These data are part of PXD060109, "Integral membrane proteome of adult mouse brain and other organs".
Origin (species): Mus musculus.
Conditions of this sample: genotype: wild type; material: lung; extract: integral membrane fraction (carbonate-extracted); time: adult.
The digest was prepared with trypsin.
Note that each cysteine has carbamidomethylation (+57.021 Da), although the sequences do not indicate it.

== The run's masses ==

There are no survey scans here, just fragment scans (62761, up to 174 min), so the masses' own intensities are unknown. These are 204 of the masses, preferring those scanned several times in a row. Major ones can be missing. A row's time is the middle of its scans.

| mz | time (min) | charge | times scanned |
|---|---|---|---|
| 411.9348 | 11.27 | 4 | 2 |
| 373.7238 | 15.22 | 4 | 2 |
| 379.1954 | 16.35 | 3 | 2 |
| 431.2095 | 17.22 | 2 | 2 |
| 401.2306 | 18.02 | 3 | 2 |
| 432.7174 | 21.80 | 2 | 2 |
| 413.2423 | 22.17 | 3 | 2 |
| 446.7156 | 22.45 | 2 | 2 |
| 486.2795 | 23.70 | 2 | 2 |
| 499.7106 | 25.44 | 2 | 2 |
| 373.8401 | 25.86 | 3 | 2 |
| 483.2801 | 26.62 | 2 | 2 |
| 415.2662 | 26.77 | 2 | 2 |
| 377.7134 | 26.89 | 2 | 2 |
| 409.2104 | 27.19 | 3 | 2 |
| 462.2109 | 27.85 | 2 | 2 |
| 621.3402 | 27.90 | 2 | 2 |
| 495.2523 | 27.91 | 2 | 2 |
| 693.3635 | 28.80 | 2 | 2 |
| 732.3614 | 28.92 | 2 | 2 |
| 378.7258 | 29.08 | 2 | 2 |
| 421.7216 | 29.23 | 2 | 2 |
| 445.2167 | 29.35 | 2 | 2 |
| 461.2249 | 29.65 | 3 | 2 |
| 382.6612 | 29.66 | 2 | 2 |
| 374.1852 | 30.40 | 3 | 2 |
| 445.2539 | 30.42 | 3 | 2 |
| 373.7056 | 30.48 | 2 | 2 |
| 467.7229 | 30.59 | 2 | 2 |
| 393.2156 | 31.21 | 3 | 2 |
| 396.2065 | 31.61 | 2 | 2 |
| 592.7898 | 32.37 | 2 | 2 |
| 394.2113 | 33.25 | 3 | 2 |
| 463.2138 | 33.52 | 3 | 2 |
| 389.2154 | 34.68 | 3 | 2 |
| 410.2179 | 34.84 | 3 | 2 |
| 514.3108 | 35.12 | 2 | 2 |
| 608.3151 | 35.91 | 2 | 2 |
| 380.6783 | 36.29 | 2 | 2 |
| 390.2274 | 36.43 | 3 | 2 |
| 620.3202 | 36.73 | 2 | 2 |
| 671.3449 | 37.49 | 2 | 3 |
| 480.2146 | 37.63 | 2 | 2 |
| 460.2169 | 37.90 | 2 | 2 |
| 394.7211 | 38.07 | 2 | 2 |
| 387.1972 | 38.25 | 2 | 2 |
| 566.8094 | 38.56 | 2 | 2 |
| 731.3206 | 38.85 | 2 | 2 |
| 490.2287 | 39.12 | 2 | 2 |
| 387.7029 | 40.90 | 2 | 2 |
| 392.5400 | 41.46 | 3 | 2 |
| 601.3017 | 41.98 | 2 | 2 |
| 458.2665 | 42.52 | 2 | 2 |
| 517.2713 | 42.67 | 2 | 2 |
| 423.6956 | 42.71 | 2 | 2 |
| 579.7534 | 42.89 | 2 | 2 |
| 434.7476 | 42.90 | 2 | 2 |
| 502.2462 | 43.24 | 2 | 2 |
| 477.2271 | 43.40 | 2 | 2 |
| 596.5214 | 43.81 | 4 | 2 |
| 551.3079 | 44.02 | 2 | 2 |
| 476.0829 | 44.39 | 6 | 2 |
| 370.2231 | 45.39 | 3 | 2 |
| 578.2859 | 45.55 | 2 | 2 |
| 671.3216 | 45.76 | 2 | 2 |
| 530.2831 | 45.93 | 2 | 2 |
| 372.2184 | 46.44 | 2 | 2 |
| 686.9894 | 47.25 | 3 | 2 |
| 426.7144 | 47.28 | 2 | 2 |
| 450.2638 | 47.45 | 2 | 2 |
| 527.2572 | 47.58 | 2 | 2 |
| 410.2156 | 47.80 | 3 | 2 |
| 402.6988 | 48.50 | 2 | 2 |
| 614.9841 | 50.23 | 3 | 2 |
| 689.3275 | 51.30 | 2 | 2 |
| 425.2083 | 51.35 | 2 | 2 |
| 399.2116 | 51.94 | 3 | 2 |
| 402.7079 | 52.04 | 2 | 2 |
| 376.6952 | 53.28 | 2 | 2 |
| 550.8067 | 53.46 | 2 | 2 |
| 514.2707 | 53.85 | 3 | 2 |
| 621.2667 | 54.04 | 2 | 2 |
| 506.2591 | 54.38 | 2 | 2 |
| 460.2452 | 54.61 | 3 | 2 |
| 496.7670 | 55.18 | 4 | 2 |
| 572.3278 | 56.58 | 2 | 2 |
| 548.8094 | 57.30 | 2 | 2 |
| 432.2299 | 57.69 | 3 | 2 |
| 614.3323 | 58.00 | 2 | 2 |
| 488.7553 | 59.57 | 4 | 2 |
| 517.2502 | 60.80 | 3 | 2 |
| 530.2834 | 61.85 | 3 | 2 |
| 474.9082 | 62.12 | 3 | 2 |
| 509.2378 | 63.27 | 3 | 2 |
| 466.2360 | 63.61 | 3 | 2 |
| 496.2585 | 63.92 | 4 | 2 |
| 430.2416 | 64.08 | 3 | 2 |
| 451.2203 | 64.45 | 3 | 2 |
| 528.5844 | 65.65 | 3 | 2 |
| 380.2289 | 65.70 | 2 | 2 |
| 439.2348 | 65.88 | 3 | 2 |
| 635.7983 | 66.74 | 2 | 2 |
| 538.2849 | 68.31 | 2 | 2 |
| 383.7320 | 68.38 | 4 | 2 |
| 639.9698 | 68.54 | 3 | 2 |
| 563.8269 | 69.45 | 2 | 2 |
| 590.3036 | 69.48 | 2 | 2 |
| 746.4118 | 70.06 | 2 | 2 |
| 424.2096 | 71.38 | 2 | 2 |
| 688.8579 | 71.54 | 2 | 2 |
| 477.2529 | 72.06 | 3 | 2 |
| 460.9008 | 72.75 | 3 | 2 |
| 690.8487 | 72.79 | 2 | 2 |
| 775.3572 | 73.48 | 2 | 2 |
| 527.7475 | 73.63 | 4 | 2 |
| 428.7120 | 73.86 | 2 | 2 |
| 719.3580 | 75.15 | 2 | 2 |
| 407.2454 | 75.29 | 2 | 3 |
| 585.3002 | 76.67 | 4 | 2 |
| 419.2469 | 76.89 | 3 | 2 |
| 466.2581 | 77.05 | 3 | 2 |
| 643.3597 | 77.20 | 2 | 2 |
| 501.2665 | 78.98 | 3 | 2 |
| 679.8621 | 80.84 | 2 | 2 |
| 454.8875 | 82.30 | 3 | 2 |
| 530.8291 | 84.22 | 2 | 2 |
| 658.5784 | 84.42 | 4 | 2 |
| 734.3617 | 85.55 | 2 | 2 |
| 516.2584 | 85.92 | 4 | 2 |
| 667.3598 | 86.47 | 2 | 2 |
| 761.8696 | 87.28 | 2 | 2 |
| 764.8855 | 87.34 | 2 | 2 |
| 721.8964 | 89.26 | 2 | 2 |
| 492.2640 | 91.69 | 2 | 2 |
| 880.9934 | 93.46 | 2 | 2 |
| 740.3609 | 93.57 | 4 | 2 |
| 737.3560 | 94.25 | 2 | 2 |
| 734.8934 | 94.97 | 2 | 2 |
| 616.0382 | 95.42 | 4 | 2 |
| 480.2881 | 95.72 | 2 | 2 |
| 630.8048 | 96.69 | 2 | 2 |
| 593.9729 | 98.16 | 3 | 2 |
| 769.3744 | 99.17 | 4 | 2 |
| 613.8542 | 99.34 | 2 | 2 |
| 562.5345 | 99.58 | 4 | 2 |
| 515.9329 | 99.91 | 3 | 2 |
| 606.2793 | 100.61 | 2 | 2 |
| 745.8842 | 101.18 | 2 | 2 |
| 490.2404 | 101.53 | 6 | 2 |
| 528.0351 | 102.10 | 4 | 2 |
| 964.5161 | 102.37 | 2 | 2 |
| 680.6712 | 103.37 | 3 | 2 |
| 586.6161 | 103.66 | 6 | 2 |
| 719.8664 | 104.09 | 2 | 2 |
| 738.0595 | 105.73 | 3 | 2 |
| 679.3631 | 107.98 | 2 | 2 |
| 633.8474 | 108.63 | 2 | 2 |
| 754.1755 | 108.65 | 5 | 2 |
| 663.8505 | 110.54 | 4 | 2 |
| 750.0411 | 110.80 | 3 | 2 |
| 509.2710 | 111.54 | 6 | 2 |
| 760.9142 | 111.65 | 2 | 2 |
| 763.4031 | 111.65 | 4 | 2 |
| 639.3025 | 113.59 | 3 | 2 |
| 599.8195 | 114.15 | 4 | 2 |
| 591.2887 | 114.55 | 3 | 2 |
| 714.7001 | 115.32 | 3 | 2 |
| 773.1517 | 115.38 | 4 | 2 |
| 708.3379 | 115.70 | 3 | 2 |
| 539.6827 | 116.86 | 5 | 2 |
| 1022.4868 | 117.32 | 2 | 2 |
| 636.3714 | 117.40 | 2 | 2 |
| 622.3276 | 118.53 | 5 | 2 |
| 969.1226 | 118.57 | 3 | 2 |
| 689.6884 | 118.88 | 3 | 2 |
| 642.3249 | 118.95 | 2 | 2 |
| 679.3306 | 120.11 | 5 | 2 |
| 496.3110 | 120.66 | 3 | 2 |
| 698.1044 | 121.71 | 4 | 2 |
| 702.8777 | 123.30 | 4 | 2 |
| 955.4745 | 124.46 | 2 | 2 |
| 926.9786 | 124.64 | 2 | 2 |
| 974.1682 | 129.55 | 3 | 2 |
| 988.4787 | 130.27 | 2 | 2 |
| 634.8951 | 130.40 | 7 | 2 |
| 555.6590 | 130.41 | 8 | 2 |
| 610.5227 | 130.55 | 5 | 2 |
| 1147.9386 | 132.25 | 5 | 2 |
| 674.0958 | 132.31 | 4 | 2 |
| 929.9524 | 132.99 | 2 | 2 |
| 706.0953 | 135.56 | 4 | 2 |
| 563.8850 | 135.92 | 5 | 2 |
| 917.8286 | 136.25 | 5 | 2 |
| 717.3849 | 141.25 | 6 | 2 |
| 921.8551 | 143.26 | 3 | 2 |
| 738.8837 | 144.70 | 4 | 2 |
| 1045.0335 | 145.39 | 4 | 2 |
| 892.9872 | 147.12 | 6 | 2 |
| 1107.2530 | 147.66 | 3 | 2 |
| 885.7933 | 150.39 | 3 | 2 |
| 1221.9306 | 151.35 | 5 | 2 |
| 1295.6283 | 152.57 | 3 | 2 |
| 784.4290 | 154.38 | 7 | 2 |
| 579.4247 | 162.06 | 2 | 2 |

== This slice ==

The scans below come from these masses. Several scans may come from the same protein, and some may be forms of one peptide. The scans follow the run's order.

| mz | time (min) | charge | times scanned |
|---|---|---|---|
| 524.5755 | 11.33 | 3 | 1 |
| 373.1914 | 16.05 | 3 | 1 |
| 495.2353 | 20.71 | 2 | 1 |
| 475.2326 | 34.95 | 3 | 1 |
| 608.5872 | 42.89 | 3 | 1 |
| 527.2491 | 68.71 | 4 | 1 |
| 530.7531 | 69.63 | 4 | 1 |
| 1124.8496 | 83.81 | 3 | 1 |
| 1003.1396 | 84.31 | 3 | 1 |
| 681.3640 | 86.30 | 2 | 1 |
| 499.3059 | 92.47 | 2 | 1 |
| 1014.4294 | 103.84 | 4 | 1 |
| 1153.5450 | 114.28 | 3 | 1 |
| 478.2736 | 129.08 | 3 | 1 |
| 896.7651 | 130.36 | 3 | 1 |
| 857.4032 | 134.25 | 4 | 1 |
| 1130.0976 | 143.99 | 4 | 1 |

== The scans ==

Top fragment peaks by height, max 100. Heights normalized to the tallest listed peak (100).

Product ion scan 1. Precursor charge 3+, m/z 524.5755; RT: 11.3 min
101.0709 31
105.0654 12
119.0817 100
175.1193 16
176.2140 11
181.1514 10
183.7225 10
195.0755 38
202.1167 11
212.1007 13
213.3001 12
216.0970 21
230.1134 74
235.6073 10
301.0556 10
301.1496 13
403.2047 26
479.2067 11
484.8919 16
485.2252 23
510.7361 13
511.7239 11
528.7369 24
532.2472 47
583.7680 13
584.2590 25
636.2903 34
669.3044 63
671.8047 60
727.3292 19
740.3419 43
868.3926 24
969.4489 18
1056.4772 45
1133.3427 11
Fragment annotation:
175.12  y1 +R
403.20  y3 +NN
532.25  y4 +E
669.30  y5 +H
740.34  y6 +A
868.39  y7 +Q
969.45  y8 +T
485.23  y8++
1056.48  y9 +S
528.74  y9++
636.29  y11++ +SQ
671.80  y12++ +A
230.11  b2 +TQ
301.15  b3 +A
583.77  y10-H2O++
584.26  y10-NH3++
727.33  y13-NH3++
212.10  b2-H2O
202.12  a2
216.10  int SQ
101.07  Q immonium
Candidate: TQASQSTQAHENNR, 0.99

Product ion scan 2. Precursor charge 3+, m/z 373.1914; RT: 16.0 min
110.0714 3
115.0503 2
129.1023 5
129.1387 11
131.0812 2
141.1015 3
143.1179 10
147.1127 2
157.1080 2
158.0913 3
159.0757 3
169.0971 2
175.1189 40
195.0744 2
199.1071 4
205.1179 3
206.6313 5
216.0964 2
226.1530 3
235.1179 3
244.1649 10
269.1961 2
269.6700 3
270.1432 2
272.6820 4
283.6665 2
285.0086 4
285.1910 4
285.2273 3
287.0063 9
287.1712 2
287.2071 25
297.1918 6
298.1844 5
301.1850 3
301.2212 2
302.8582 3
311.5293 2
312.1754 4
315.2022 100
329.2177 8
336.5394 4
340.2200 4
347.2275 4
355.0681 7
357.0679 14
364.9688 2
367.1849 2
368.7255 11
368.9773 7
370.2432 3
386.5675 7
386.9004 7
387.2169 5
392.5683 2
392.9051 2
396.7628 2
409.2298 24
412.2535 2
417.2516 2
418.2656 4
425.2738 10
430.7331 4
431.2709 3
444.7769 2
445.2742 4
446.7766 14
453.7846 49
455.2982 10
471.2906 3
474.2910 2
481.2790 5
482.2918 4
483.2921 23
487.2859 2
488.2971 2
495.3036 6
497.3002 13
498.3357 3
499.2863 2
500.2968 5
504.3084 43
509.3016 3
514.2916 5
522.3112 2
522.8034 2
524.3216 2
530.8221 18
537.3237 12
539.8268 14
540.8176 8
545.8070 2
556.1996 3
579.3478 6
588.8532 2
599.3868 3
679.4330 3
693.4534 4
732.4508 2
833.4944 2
Fragment annotation:
147.11  y1 +K
431.27  y3 +QR
272.68  y4++ +L
387.22  y7++ +GGD
430.73  y8++ +S
129.10  y1-H2O
556.20  b6-H2O
367.18  precursor-H2O+++
Candidate: QESGGDLQRK, 0.90

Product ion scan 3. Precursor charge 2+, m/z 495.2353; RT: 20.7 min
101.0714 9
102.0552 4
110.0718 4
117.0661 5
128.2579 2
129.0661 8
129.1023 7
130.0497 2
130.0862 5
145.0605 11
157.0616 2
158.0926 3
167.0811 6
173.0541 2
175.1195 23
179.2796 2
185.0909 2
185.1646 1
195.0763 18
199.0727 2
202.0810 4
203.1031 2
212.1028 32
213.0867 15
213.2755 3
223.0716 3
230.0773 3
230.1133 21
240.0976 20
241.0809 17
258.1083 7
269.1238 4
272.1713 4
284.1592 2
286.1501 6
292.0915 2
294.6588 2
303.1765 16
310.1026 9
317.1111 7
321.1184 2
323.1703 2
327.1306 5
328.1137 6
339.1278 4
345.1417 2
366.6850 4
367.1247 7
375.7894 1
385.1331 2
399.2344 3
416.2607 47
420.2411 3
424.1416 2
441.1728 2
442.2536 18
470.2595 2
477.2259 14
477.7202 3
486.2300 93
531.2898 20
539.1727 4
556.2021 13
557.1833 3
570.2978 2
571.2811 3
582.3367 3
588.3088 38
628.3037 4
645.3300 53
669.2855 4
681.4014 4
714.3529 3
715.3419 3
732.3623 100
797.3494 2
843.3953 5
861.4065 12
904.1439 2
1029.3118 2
Against scan 2, this peptide measures about 128.10 Da lighter. Shifted by that mass, divided by the ion's charge: scan 2's y3 to 303.18 (y2 here), y7++ to 323.17 (y6++ here), y8++ to 366.69 (y7++ here).
Fragment annotation:
175.12  y1 +R
303.18  y2 +Q
416.26  y3 +L
531.29  y4 +D
588.31  y5 +G
294.66  y5++
645.33  y6 +G
323.17  y6++
732.36  y7 +S
366.69  y7++
861.41  y8 +E
258.11  b2 +QE
345.14  b3 +S
158.09  y1-NH3
286.15  y2-NH3
399.23  y3-NH3
570.30  y5-H2O
571.28  y5-NH3
628.30  y6-NH3
714.35  y7-H2O
715.34  y7-NH3
843.40  y8-H2O
240.10  b2-H2O
241.08  b2-NH3
327.13  b3-H2O
328.11  b3-NH3
385.13  b4-NH3
441.17  b5-H2O
556.20  b6-H2O
557.18  b6-NH3
669.29  b7-H2O
797.35  b8-H2O
101.07  a1
230.11  a2
486.23  precursor-H2O++
117.07  int SG-CO
145.06  int SG
173.05  int GD
202.08  int SGG
230.08  int GGD
317.11  int SGGD
102.06  E immonium
Candidate: QESGGDLQR, 0.99

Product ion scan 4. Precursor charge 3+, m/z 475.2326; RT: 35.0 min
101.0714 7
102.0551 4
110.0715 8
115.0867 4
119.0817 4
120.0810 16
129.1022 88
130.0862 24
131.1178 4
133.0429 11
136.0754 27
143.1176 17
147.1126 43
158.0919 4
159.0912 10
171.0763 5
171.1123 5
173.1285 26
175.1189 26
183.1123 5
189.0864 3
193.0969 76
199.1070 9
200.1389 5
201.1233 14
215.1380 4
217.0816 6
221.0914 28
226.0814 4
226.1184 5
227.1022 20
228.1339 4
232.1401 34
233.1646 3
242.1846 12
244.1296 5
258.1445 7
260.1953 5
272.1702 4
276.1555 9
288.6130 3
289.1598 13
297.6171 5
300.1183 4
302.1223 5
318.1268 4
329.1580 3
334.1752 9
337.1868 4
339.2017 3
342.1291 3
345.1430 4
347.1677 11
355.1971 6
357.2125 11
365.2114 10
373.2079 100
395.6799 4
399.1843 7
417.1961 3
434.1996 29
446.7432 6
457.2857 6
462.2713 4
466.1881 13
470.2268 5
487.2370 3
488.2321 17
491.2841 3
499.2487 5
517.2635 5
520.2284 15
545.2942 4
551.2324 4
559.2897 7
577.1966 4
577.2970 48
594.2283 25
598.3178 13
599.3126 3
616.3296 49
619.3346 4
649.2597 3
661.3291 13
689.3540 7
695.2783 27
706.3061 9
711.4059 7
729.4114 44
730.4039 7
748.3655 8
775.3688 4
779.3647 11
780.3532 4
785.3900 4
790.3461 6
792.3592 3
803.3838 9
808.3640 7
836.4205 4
Fragment annotation:
175.12  y1 +R
232.14  y2 +G
347.17  y3 +N[Deamidated]
434.20  y4 +S
594.23  y5 +C
297.62  y5++
695.28  y6 +T
808.36  y7 +L
200.14  b2 +AK
517.26  b5 +SET
616.33  b6 +V
729.41  b7 +L
365.21  b7++
158.09  y1-NH3
329.16  y3-H2O
577.20  y5-NH3
288.61  y5-H2O++
790.35  y7-H2O
395.68  y7-H2O++
183.11  b2-NH3
399.18  b4-NH3
499.25  b5-H2O
598.32  b6-H2O
711.41  b7-H2O
487.24  b9-NH3++
300.12  int SET-H2O
318.13  int SET
417.20  int SETV
102.06  E immonium
133.04  C(cam) immonium
Candidate: AKSETVLTCSN[Deamidated]GR, 0.98

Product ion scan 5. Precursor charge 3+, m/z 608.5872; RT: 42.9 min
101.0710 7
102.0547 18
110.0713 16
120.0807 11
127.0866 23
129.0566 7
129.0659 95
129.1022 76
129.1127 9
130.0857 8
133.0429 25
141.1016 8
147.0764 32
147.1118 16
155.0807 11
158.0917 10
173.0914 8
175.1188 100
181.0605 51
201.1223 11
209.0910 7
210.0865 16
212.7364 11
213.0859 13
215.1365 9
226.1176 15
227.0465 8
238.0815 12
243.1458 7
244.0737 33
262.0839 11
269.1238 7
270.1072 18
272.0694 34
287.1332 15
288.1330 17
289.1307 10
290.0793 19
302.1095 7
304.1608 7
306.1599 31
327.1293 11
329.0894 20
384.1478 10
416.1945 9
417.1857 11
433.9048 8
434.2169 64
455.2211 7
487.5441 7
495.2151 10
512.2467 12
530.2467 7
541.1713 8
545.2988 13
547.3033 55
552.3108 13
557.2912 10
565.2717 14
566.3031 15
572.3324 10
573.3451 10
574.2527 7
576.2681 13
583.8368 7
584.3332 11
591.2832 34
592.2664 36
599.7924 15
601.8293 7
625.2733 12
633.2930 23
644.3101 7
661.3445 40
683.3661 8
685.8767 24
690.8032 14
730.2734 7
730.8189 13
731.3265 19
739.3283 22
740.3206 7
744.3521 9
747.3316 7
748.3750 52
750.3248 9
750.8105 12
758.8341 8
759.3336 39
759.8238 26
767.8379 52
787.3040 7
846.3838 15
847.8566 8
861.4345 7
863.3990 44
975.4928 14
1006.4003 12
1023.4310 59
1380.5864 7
Fragment annotation:
175.12  y1 +R
306.16  y2 +M
434.22  y3 +Q
547.30  y4 +L
661.34  y5 +N
748.38  y6 +S
863.40  y7 +D
1023.43  y8 +C
576.27  y9++ +K
633.29  y10++ +N
1380.59  y11 +D
690.80  y11++
739.33  y12++ +P
767.84  y13++ +G
847.86  y14++ +C
290.08  b2 +EC
158.09  y1-NH3
289.13  y2-NH3
417.19  y3-NH3
644.31  y5-NH3
846.38  y7-NH3
1006.40  y8-NH3
730.82  y12-NH3++
758.83  y13-H2O++
759.33  y13-NH3++
272.07  b2-H2O
329.09  b3-H2O
541.17  b5-H2O
102.05  a1
262.08  a2
127.09  int GP-CO
155.08  int GP
213.09  int PD
243.15  int NK
270.11  int GPD
327.13  int PDN
384.15  int GPDN
455.22  int PDNK
101.07  Q immonium
129.11  R immonium
133.04  C(cam) immonium
731.33  y12-NH3++ iso1
Candidate: ECGPDNKCDSNLQMR, 0.99

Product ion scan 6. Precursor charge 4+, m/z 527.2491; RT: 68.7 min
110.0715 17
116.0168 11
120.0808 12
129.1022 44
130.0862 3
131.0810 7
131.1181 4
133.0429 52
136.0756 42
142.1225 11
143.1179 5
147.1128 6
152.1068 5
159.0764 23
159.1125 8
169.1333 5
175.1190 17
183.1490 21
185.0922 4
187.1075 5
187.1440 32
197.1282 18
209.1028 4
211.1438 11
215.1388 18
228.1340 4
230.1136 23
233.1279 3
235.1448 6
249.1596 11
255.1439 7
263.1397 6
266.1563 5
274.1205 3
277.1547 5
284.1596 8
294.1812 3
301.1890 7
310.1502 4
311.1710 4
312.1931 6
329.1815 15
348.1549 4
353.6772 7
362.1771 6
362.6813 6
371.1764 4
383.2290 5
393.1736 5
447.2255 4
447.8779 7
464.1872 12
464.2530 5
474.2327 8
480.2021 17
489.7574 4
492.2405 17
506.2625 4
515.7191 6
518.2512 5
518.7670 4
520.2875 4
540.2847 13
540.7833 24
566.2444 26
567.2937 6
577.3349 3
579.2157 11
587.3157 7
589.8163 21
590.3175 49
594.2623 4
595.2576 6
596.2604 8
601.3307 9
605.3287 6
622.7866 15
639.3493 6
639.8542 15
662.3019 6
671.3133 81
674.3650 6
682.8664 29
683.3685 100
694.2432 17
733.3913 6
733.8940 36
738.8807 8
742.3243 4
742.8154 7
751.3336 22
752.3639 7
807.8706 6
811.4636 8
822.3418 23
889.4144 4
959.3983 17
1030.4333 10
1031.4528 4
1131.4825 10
Fragment annotation:
175.12  y1 +R
464.19  y3 +CE
579.22  y4 +D
694.24  y5 +D
822.34  y6 +K
959.40  y7 +H
480.20  y7++
1030.43  y8 +A
515.72  y8++
1131.48  y9 +T
566.24  y9++
622.79  y10++ +L
671.31  y11++ +P
447.88  y11+++
751.33  y12++ +C
807.87  y13++ +L
159.08  b2 +TG
230.11  b3 +A
329.18  b4 +V
492.24  b5 +Y
605.33  b6 +L
662.30  y11-H2O++
742.32  y12-H2O++
742.82  y12-NH3++
311.17  b4-H2O
474.23  b5-H2O
587.32  b6-H2O
131.08  a2
301.19  a4
464.25  a5
577.33  a6
228.13  int GAV
294.18  int PLT-H2O
310.15  int TAH
312.19  int PLT
371.18  int LCP
383.23  int PLTA
520.29  int PLTAH
110.07  H immonium
133.04  C(cam) immonium
136.08  Y immonium
Candidate: TGAVYLCPLTAHKDDCER, 0.99

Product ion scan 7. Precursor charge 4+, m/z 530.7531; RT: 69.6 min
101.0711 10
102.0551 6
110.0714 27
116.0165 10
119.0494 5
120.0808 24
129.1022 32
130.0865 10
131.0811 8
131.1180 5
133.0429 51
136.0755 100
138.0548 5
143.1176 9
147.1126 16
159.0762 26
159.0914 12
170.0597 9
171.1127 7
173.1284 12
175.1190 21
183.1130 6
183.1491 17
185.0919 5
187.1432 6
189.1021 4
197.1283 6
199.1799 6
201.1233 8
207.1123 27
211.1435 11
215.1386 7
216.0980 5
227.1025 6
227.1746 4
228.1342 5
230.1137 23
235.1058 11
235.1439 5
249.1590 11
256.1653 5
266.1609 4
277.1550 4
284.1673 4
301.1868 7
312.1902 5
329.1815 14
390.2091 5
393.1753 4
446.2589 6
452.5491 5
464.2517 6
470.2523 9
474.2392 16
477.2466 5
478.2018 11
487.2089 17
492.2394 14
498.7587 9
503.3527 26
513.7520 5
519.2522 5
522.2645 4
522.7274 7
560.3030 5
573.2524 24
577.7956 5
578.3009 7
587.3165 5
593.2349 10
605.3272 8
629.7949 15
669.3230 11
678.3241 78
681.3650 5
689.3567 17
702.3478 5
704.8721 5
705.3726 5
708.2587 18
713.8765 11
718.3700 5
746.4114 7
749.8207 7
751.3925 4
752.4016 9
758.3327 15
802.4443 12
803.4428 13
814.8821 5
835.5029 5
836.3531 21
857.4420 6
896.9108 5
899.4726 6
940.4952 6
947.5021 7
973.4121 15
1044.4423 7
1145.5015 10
Relative to scan 6, the neutral mass is about 14.02 Da heavier. Shared peaks include scan 6's b2, b3, b4, b5, b6 and y1. Shifted by that mass: that scan's y3 to 478.20, y4 to 593.23, y5 to 708.26, y6 to 836.35, y7 to 973.41.
Fragment annotation:
175.12  y1 +R
478.20  y3 +CE[Methyl]
593.23  y4 +D
708.26  y5 +D
836.35  y6 +K
973.41  y7 +H
487.21  y7++
1044.44  y8 +A
522.73  y8++
1145.50  y9 +T
573.25  y9++
629.79  y10++ +L
678.32  y11++ +P
452.55  y11+++
758.33  y12++ +C
814.88  y13++ +L
159.08  b2 +TG
230.11  b3 +A
329.18  b4 +V
492.24  b5 +Y
605.33  b6 +L
669.32  y11-H2O++
749.82  y12-NH3++
474.24  b5-H2O
587.32  b6-H2O
131.08  a2
301.19  a4
464.25  a5
143.12  int AV-CO
171.11  int AV
183.15  int PL-CO
187.14  int LT-CO
197.13  int LT-H2O
211.14  int PL
215.14  int LT
228.13  int GAV
249.16  int YL-CO
266.16  int HK
277.16  int YL
312.19  int PLT
110.07  H immonium
133.04  C(cam) immonium
136.08  Y immonium
Candidate: TGAVYLCPLTAHKDDCE[Methyl]R, 0.80; TGAVYLCPLTAHKDD[Methyl]CER, 0.10
Same sequence; the site is what is uncertain.

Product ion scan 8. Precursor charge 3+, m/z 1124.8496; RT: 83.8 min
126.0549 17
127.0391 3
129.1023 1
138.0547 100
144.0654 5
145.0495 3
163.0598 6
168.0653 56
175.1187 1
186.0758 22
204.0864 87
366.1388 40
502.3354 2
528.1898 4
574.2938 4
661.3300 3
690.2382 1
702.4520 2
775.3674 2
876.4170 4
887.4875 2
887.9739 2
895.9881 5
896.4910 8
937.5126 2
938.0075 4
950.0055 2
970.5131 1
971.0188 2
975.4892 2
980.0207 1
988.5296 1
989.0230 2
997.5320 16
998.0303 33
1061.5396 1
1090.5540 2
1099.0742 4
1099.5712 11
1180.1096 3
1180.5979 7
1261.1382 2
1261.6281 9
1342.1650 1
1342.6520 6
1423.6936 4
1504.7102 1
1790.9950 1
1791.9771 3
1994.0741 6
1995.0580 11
Fragment annotation:
175.12  y1 +R
574.29  y5
661.33  y6 +S
775.37  y7 +N
876.42  y8 +T
975.49  y9 +V
502.34  b4
702.45  b6 +SI
138.05  ox HexNAc fragment
144.07  ox HexNAc fragment
168.07  ox HexNAc-2H2O
186.08  ox HexNAc-H2O
204.09  ox HexNAc
366.14  ox HexHexNAc
528.19  ox Hex2HexNAc
895.99  Y0++
997.53  Y1++
1099.07  Y2++
1180.11  Y3++
1261.14  Y4++
1342.17  Y5++
1791.00  Y0
1994.07  Y1
896.49  Y0++ iso1
998.03  Y1++ iso1
Candidate: KLFLSIN[Glycan:HexNAc3Hex6]VTNSPSSQR, 0.90

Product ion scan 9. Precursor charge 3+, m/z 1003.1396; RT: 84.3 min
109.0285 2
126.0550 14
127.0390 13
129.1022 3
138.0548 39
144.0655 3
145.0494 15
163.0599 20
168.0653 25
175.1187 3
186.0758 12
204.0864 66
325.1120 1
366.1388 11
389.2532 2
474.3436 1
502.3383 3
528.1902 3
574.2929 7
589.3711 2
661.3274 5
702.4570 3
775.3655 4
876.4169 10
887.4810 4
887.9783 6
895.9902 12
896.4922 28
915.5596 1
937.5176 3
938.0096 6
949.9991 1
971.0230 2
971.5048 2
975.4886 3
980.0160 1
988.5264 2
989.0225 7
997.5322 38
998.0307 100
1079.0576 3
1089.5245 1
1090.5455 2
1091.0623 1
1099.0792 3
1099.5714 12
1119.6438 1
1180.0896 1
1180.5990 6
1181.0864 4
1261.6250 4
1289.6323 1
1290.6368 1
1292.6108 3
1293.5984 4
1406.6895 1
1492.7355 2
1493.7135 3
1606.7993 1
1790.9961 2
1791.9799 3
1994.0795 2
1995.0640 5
Fragment annotation:
175.12  y1 +R
574.29  y5
661.33  y6 +S
775.37  y7 +N
876.42  y8 +T
975.49  y9 +V
1089.52  y10 +N
1289.63  y12 +SI
389.25  b3 +KLF
502.34  b4 +L
589.37  b5 +S
702.46  b6 +I
915.56  b8 +NV
474.34  a4
138.05  ox HexNAc fragment
144.07  ox HexNAc fragment
168.07  ox HexNAc-2H2O
186.08  ox HexNAc-H2O
204.09  ox HexNAc
366.14  ox HexHexNAc
528.19  ox Hex2HexNAc
895.99  Y0++
997.53  Y1++
1099.08  Y2++
1180.09  Y3++
1791.00  Y0
1994.08  Y1
1290.64  y12 iso1
Candidate: KLFLSIN[Glycan:HexNAc2Hex5]VTNSPSSQR, 0.90

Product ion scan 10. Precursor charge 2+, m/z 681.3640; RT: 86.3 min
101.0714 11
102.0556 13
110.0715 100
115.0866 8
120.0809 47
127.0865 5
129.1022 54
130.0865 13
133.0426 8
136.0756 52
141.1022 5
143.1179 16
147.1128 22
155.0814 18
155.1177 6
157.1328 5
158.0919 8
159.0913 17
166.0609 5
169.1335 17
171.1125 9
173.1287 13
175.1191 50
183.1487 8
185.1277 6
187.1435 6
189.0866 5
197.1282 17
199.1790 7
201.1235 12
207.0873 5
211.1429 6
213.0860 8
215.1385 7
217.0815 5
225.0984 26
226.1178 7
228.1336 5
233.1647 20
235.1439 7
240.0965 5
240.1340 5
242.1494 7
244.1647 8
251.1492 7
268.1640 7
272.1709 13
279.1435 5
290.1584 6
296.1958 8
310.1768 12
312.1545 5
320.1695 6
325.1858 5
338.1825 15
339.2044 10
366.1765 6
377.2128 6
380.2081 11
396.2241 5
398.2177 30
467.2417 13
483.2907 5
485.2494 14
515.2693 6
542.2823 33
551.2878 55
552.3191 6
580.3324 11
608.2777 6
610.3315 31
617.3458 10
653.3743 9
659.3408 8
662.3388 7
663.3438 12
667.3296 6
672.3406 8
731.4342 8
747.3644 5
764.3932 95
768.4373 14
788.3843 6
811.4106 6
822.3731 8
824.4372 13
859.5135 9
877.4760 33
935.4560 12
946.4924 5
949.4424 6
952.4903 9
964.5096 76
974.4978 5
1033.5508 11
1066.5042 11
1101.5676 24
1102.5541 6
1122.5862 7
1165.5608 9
Fragment annotation:
175.12  y1 +R
764.39  y6
877.48  y7 +L
964.51  y8 +S
1101.57  y9 +H
551.29  y9++
398.22  b3 +FIH
485.25  b4 +S
158.09  y1-NH3
747.36  y6-NH3
946.49  y8-H2O
542.28  y9-H2O++
380.21  b3-H2O
467.24  b4-H2O
233.16  a2
173.13  int SL-CO
183.15  int LP-CO
201.12  int SL
207.09  int HS-H2O
211.14  int LP
225.10  int HS
251.15  int IH
320.17  int IHS-H2O
338.18  int IHS
102.06  E immonium
110.07  H immonium
120.08  F immonium
136.08  Y immonium
Candidate: FIHSLPYSLER, 0.99

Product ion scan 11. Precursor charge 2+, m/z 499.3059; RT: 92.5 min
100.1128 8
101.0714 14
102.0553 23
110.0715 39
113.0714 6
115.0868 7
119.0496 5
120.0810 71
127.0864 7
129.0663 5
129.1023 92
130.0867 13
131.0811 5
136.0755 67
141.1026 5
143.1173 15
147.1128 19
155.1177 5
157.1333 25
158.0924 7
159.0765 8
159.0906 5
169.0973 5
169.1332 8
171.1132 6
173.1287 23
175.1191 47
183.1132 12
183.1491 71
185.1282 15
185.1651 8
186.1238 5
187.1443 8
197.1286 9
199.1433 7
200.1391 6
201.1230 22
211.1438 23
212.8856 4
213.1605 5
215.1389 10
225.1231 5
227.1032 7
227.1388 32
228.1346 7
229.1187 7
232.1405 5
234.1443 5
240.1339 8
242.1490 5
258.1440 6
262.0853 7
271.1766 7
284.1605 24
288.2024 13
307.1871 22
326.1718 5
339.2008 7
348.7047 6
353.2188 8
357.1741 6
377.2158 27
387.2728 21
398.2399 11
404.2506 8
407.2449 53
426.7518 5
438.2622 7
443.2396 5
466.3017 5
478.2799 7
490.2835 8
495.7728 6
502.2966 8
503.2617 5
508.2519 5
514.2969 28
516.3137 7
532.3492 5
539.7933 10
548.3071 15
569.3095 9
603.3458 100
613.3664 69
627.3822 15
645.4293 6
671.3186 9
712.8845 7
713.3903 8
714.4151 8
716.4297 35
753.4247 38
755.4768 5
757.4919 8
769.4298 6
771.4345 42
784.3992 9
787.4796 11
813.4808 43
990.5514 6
Fragment annotation:
175.12  y1 +R
387.27  y3 +LV
502.30  y4 +D
603.35  y5 +T
716.43  y6 +I
813.48  y7 +P
407.24  y7++
185.13  b2 +LA
158.09  y1-NH3
398.24  y7-H2O++
157.13  a2
Candidate: LAPITDLVR, 0.98
Likely also present: M[Oxidation]NVFDTELKGLSK/3 at m/z 499.93, with y1 147.11, y2 234.14, b2 262.09, y4 404.25, y5 532.35, y6 645.43, y9 990.55

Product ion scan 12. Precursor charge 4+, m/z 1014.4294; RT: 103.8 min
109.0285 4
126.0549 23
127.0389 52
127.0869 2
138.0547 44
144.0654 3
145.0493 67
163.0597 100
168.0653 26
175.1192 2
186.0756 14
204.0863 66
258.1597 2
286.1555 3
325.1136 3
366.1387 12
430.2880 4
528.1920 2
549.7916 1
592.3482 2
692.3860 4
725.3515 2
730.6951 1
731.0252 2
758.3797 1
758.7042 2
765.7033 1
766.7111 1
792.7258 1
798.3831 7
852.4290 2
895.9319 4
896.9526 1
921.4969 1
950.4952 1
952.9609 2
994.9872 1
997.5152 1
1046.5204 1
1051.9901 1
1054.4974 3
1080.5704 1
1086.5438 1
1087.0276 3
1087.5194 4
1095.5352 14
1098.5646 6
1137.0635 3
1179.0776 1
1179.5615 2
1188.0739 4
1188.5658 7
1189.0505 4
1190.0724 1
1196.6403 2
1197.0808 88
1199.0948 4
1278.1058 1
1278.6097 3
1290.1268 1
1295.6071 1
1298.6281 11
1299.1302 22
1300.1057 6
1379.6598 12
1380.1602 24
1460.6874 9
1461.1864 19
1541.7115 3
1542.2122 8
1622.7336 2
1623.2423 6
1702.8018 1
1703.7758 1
Fragment annotation:
175.12  y1 +R
430.29  y3 +RV
692.39  y5 +FD
1098.56  y8 +YKD
549.79  y8++
852.43  y13++
895.93  y14++ +S
952.96  y15++ +N
286.16  b2 +VW
1080.57  y8-H2O
258.16  a2
138.05  ox HexNAc fragment
144.07  ox HexNAc fragment
168.07  ox HexNAc-2H2O
186.08  ox HexNAc-H2O
204.09  ox HexNAc
366.14  ox HexHexNAc
528.19  ox Hex2HexNAc
730.70  Y0+++
798.38  Y1+++
1095.54  Y0++
1197.08  Y1++
1298.63  Y2++
1379.66  Y3++
1460.69  Y4++
1541.71  Y5++
731.03  Y0+++ iso1
1299.13  Y2++ iso1
1380.16  Y3++ iso1
1461.19  Y4++ iso1
1542.21  Y5++ iso1
Candidate: VWN[Glycan:HexNAc2Hex9]STFIEDYKDFDRVR, 0.90

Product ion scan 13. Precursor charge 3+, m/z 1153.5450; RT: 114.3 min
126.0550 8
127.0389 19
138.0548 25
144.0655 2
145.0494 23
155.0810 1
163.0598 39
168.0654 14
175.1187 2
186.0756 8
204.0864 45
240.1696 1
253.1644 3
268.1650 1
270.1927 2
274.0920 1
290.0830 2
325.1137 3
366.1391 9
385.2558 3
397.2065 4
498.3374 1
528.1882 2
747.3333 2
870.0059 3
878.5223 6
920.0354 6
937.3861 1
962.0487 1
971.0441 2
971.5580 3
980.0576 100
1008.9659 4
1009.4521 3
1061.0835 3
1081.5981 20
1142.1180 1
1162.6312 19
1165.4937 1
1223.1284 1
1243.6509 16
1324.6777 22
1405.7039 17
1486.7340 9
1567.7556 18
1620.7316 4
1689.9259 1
Fragment annotation:
175.12  y1 +R
385.26  y3 +PL
498.34  y4 +L
270.19  b2 +LR
253.16  b2-NH3
138.05  ox HexNAc fragment
144.07  ox HexNAc fragment
168.07  ox HexNAc-2H2O
186.08  ox HexNAc-H2O
204.09  ox HexNAc
366.14  ox HexHexNAc
528.19  ox Hex2HexNAc
1061.08  Y1+Fuc++
1162.63  Y2+Fuc++
Candidate: LRPIVIAM[Oxidation]N[Glycan:HexNAc2Hex7Fuc1]YSLPLR, 0.90

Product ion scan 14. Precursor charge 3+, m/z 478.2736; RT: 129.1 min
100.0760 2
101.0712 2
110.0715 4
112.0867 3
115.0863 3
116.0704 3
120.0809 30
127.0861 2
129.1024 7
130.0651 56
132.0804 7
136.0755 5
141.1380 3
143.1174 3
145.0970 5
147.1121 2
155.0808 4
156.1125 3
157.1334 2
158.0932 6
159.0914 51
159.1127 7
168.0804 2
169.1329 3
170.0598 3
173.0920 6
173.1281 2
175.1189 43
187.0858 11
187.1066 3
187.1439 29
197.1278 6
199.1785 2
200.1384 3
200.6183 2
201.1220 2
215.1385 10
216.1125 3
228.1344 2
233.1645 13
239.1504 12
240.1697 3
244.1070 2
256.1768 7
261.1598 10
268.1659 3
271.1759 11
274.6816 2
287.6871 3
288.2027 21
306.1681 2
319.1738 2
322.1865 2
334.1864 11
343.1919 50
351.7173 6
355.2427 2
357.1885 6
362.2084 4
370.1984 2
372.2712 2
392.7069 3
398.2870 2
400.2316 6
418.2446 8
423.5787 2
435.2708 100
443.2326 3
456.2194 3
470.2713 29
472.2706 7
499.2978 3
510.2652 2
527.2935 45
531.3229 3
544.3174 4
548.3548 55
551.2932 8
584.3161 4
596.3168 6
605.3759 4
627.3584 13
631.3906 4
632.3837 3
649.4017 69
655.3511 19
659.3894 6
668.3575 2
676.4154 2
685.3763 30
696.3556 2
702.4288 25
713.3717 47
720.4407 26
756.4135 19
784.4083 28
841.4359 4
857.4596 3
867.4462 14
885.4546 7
Fragment annotation:
175.12  y1 +R
288.20  y2 +L
435.27  y3 +F
548.35  y4 +L
274.68  y4++
649.40  y5 +T
720.44  y6 +A
256.18  b2 +VR
355.24  b3 +V
470.27  b4 +D
527.29  b5 +G
713.37  b6 +W
357.19  b6++
784.41  b7 +A
392.71  b7++
885.45  b8 +T
443.23  b8++
158.09  y1-NH3
271.18  y2-NH3
418.24  y3-NH3
531.32  y4-NH3
631.39  y5-H2O
702.43  y6-H2O
351.72  y6-H2O++
239.15  b2-NH3
120.08  b2-NH3++
510.27  b5-NH3
867.45  b8-H2O
499.30  a5
685.38  a6
756.41  a7
857.46  a8
472.27  precursor-H2O+++
145.10  int AT-CO
155.08  int AT-H2O
173.09  int AT
187.14  int TL-CO
197.13  int TL-H2O
215.14  int TL
216.11  int GW-CO
233.16  int LF-CO
244.11  int GW
261.16  int LF
362.21  int TLF
112.09  R-NH3 immonium
159.09  W immonium
Candidate: VRVDGWATLFLR, 0.99

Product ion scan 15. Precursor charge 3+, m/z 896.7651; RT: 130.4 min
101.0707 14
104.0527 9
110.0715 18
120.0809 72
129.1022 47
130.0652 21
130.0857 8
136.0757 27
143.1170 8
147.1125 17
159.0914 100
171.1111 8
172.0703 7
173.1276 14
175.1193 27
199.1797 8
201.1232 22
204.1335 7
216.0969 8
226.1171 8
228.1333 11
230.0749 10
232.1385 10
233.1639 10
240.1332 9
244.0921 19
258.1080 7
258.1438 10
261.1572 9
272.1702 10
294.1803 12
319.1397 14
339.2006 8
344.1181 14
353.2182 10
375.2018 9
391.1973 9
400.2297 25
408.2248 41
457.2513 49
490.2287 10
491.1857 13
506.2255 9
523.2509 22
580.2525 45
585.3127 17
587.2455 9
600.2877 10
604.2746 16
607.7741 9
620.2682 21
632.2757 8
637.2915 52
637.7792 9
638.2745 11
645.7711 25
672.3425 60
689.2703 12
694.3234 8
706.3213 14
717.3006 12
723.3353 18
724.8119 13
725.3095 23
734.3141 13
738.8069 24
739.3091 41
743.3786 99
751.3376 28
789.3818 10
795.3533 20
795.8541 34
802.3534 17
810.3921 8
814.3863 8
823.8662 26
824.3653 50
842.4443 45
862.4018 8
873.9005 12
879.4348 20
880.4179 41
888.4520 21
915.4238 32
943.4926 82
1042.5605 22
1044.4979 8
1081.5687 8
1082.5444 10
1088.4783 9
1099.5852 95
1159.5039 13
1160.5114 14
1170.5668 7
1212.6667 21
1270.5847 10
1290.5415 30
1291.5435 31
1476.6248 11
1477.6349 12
Fragment annotation:
175.12  y1 +R
232.14  y2 +G
400.23  y4 +PA
457.25  y5 +G
585.31  y6 +Q
672.34  y7 +S
743.38  y8 +A
842.44  y9 +V
943.49  y10 +T
1042.56  y11 +V
1099.59  y12 +G
1212.67  y13 +L
689.27  b6
802.35  b7 +I
915.42  b8 +I
1159.50  b10 +ED
580.25  b10++
1290.54  b11 +M
645.77  b11++
1476.62  b12 +W
738.81  b12++
795.35  b13++ +L
823.87  b14++ +G
1081.57  y12-H2O
1082.54  y12-NH3
814.39  y16-NH3++
143.12  int LG-CO
171.11  int LG
173.13  int VT-CO
201.12  int VT
216.10  int SQ
226.12  int GPA
240.13  int GVT-H2O
258.14  int GVT
600.29  int PDHHI
101.07  Q immonium
104.05  M immonium
110.07  H immonium
159.09  W immonium
739.31  b12++ iso1
795.85  b13++ iso1
824.37  b14++ iso1
1160.51  b10 iso1
1291.54  b11 iso1
1477.63  b12 iso1
Candidate: SDPDHHIIEDMWLGVTVASQGPAGR, 0.99

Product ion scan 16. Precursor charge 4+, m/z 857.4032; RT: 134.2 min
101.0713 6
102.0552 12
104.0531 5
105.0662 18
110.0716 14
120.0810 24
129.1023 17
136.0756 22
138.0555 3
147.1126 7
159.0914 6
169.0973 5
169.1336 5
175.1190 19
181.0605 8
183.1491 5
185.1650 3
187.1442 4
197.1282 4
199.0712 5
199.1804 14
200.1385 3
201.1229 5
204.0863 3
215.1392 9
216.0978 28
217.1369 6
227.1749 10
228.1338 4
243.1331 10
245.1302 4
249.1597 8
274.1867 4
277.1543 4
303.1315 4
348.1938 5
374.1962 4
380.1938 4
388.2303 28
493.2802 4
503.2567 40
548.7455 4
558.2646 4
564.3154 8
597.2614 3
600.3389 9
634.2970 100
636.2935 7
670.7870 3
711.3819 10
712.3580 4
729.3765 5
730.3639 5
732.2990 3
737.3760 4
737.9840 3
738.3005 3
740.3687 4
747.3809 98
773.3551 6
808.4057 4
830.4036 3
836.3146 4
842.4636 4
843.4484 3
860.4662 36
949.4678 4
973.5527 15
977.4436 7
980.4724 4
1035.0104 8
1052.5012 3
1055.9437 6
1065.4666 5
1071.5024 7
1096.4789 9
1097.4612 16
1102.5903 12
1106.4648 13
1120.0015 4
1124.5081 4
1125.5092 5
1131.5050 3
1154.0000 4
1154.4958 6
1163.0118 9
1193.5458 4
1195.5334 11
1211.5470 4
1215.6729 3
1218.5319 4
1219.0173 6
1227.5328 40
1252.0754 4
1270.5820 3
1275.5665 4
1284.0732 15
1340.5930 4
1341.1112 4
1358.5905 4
Fragment annotation:
175.12  y1 +R
274.19  y2 +V
388.23  y3 +N
503.26  y4 +D
634.30  y5 +M
747.38  y6 +L
374.20  y6++
860.47  y7 +L
973.55  y8 +L
1102.59  y9 +E
1215.67  y10 +L
1035.01  y17++
216.10  b2 +SQ
303.13  b3 +S
636.29  b6 +SVF
773.36  b7 +H
977.44  b9 +GF
1124.51  b10 +F
1211.55  b11 +S
1358.59  b12 +M[Oxidation]
1055.94  b18++
1106.46  b19++ +T
737.98  b19+++
1163.01  b20++ +L
1227.53  b21++ +E
1284.07  b22++ +L
1340.59  b23++ +L
729.38  y6-H2O
730.36  y6-NH3
842.46  y7-H2O
843.45  y7-NH3
199.07  b2-NH3
1193.55  b11-H2O
597.26  b11-H2O++
670.79  b12-H2O++
1097.46  b19-H2O++
1154.00  b20-H2O++
1154.50  b20-NH3++
1218.53  b21-H2O++
1219.02  b21-NH3++
1275.57  b22-NH3++
187.14  int TL-CO
197.13  int TL-H2O
199.18  int LL-CO
215.14  int TL
217.14  int LM-CO
227.17  int LL
243.13  int LE
245.13  int LM
101.07  Q immonium
102.06  E immonium
104.05  M immonium
110.07  H immonium
120.08  F immonium
1125.51  b10 iso1
Candidate: SQSSVFHGFFSM[Oxidation]PETHCQTLELLLMDNVR, 0.99

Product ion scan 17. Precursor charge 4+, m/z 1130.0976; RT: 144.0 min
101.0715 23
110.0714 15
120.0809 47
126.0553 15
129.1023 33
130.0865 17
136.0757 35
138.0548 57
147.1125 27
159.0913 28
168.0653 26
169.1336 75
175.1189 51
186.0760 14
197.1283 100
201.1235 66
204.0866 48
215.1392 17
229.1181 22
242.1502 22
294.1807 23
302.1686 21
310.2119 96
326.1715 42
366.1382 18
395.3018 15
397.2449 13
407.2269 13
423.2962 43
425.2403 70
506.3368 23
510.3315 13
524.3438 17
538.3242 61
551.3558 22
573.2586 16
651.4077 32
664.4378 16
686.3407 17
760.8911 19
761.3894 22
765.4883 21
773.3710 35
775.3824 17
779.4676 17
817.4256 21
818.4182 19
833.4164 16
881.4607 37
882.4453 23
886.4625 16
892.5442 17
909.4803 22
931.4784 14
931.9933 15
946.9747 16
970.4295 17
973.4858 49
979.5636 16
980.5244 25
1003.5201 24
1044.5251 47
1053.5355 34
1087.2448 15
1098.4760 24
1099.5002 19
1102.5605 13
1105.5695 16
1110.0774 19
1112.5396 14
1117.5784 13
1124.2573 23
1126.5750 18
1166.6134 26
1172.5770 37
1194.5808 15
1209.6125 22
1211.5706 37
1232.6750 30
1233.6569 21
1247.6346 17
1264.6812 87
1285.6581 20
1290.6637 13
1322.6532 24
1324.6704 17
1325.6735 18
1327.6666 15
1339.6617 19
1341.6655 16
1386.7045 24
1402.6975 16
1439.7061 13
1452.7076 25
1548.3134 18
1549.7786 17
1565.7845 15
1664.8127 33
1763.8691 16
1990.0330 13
Fragment annotation:
175.12  y1 +R
573.26  y4 +M[Oxidation]NH
686.34  y5 +L
773.37  y6 +S
886.46  y7 +L
973.49  y8 +S
1044.53  y9 +A
1172.58  y10 +Q
1285.66  y11 +L
1386.70  y12 +T
1549.78  y13 +Y
775.38  y13++
1664.81  y14 +D
1763.87  y15 +V
882.45  y15++
1053.54  y18++ +TLQ
1110.08  y19++ +L
1166.61  y20++ +L
1264.68  y22++ +PV
1117.58  y29+++
229.12  b2 +DL
326.17  b3 +P
425.24  b4 +V
538.32  b5 +L
651.41  b6 +L
779.47  b7 +Q
892.54  b8 +L
931.48  b17++
1990.03  b18 +Q
980.52  y9-CH4SO
1232.68  y22-CH4SO++
407.23  b4-H2O
201.12  a2
397.24  a4
510.33  a5
302.17  int LST
310.21  int LPV
423.30  int LPVL
524.34  int PVLLT
551.36  int PVLLQ
664.44  int PVLLQL
101.07  Q immonium
110.07  H immonium
136.08  Y immonium
Candidate: DLPVLLQLSTSSHQDNLQPVLLTLQVDYTLQASLSLM[Oxidation]NHR, 0.99

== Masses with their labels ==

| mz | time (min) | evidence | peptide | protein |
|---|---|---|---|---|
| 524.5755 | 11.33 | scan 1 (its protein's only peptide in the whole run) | TQASQSTQAHENNR | Coro7 (rests on one peptide) |
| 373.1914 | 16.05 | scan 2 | QESGGDLQRK | Itga3 |
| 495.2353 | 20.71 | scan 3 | QESGGDLQR | Itga3 |
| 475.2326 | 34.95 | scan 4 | AKSETVLTCSN[Deamidated]GR | Itga3 |
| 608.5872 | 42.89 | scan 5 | ECGPDNKCDSNLQMR | Itga3 |
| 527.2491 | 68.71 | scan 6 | TGAVYLCPLTAHKDDCER | Itga3 |
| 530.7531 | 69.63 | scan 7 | TGAVYLCPLTAHKDDCE[Methyl]R (site uncertain) | Itga3 |
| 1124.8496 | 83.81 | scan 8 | KLFLSIN[Glycan:HexNAc3Hex6]VTNSPSSQR | Itga3 |
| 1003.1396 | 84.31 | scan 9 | KLFLSIN[Glycan:HexNAc2Hex5]VTNSPSSQR | Itga3 |
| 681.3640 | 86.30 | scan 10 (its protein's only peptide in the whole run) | FIHSLPYSLER | Fpr2 (rests on one peptide) |
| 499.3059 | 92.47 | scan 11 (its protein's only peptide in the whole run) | LAPITDLVR | C6 (rests on one peptide) |
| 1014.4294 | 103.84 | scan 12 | VWN[Glycan:HexNAc2Hex9]STFIEDYKDFDRVR | Itga3 |
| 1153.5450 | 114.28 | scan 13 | LRPIVIAM[Oxidation]N[Glycan:HexNAc2Hex7Fuc1]YSLPLR | Itga3 |
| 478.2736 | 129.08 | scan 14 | VRVDGWATLFLR | Itga3 |
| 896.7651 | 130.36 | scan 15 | SDPDHHIIEDMWLGVTVASQGPAGR | Itga3 |
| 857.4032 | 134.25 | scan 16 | SQSSVFHGFFSM[Oxidation]PETHCQTLELLLMDNVR | Itga3 |
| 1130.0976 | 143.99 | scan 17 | DLPVLLQLSTSSHQDNLQPVLLTLQVDYTLQASLSLM[Oxidation]NHR | Itga3 |

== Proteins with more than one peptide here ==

- Scans 2, 3, 4, 5, 6, 7, 8, 9, 12, 13, 14, 15, 16 and 17: 12 peptides of Integrin alpha-3 (Itga3, Q62470). These scans cover residues 88-105, 112-136, 287-296, 535-563, 566-580, 615-629, 651-666, 733-772, 898-910 and 935-961 of its 1053 residues.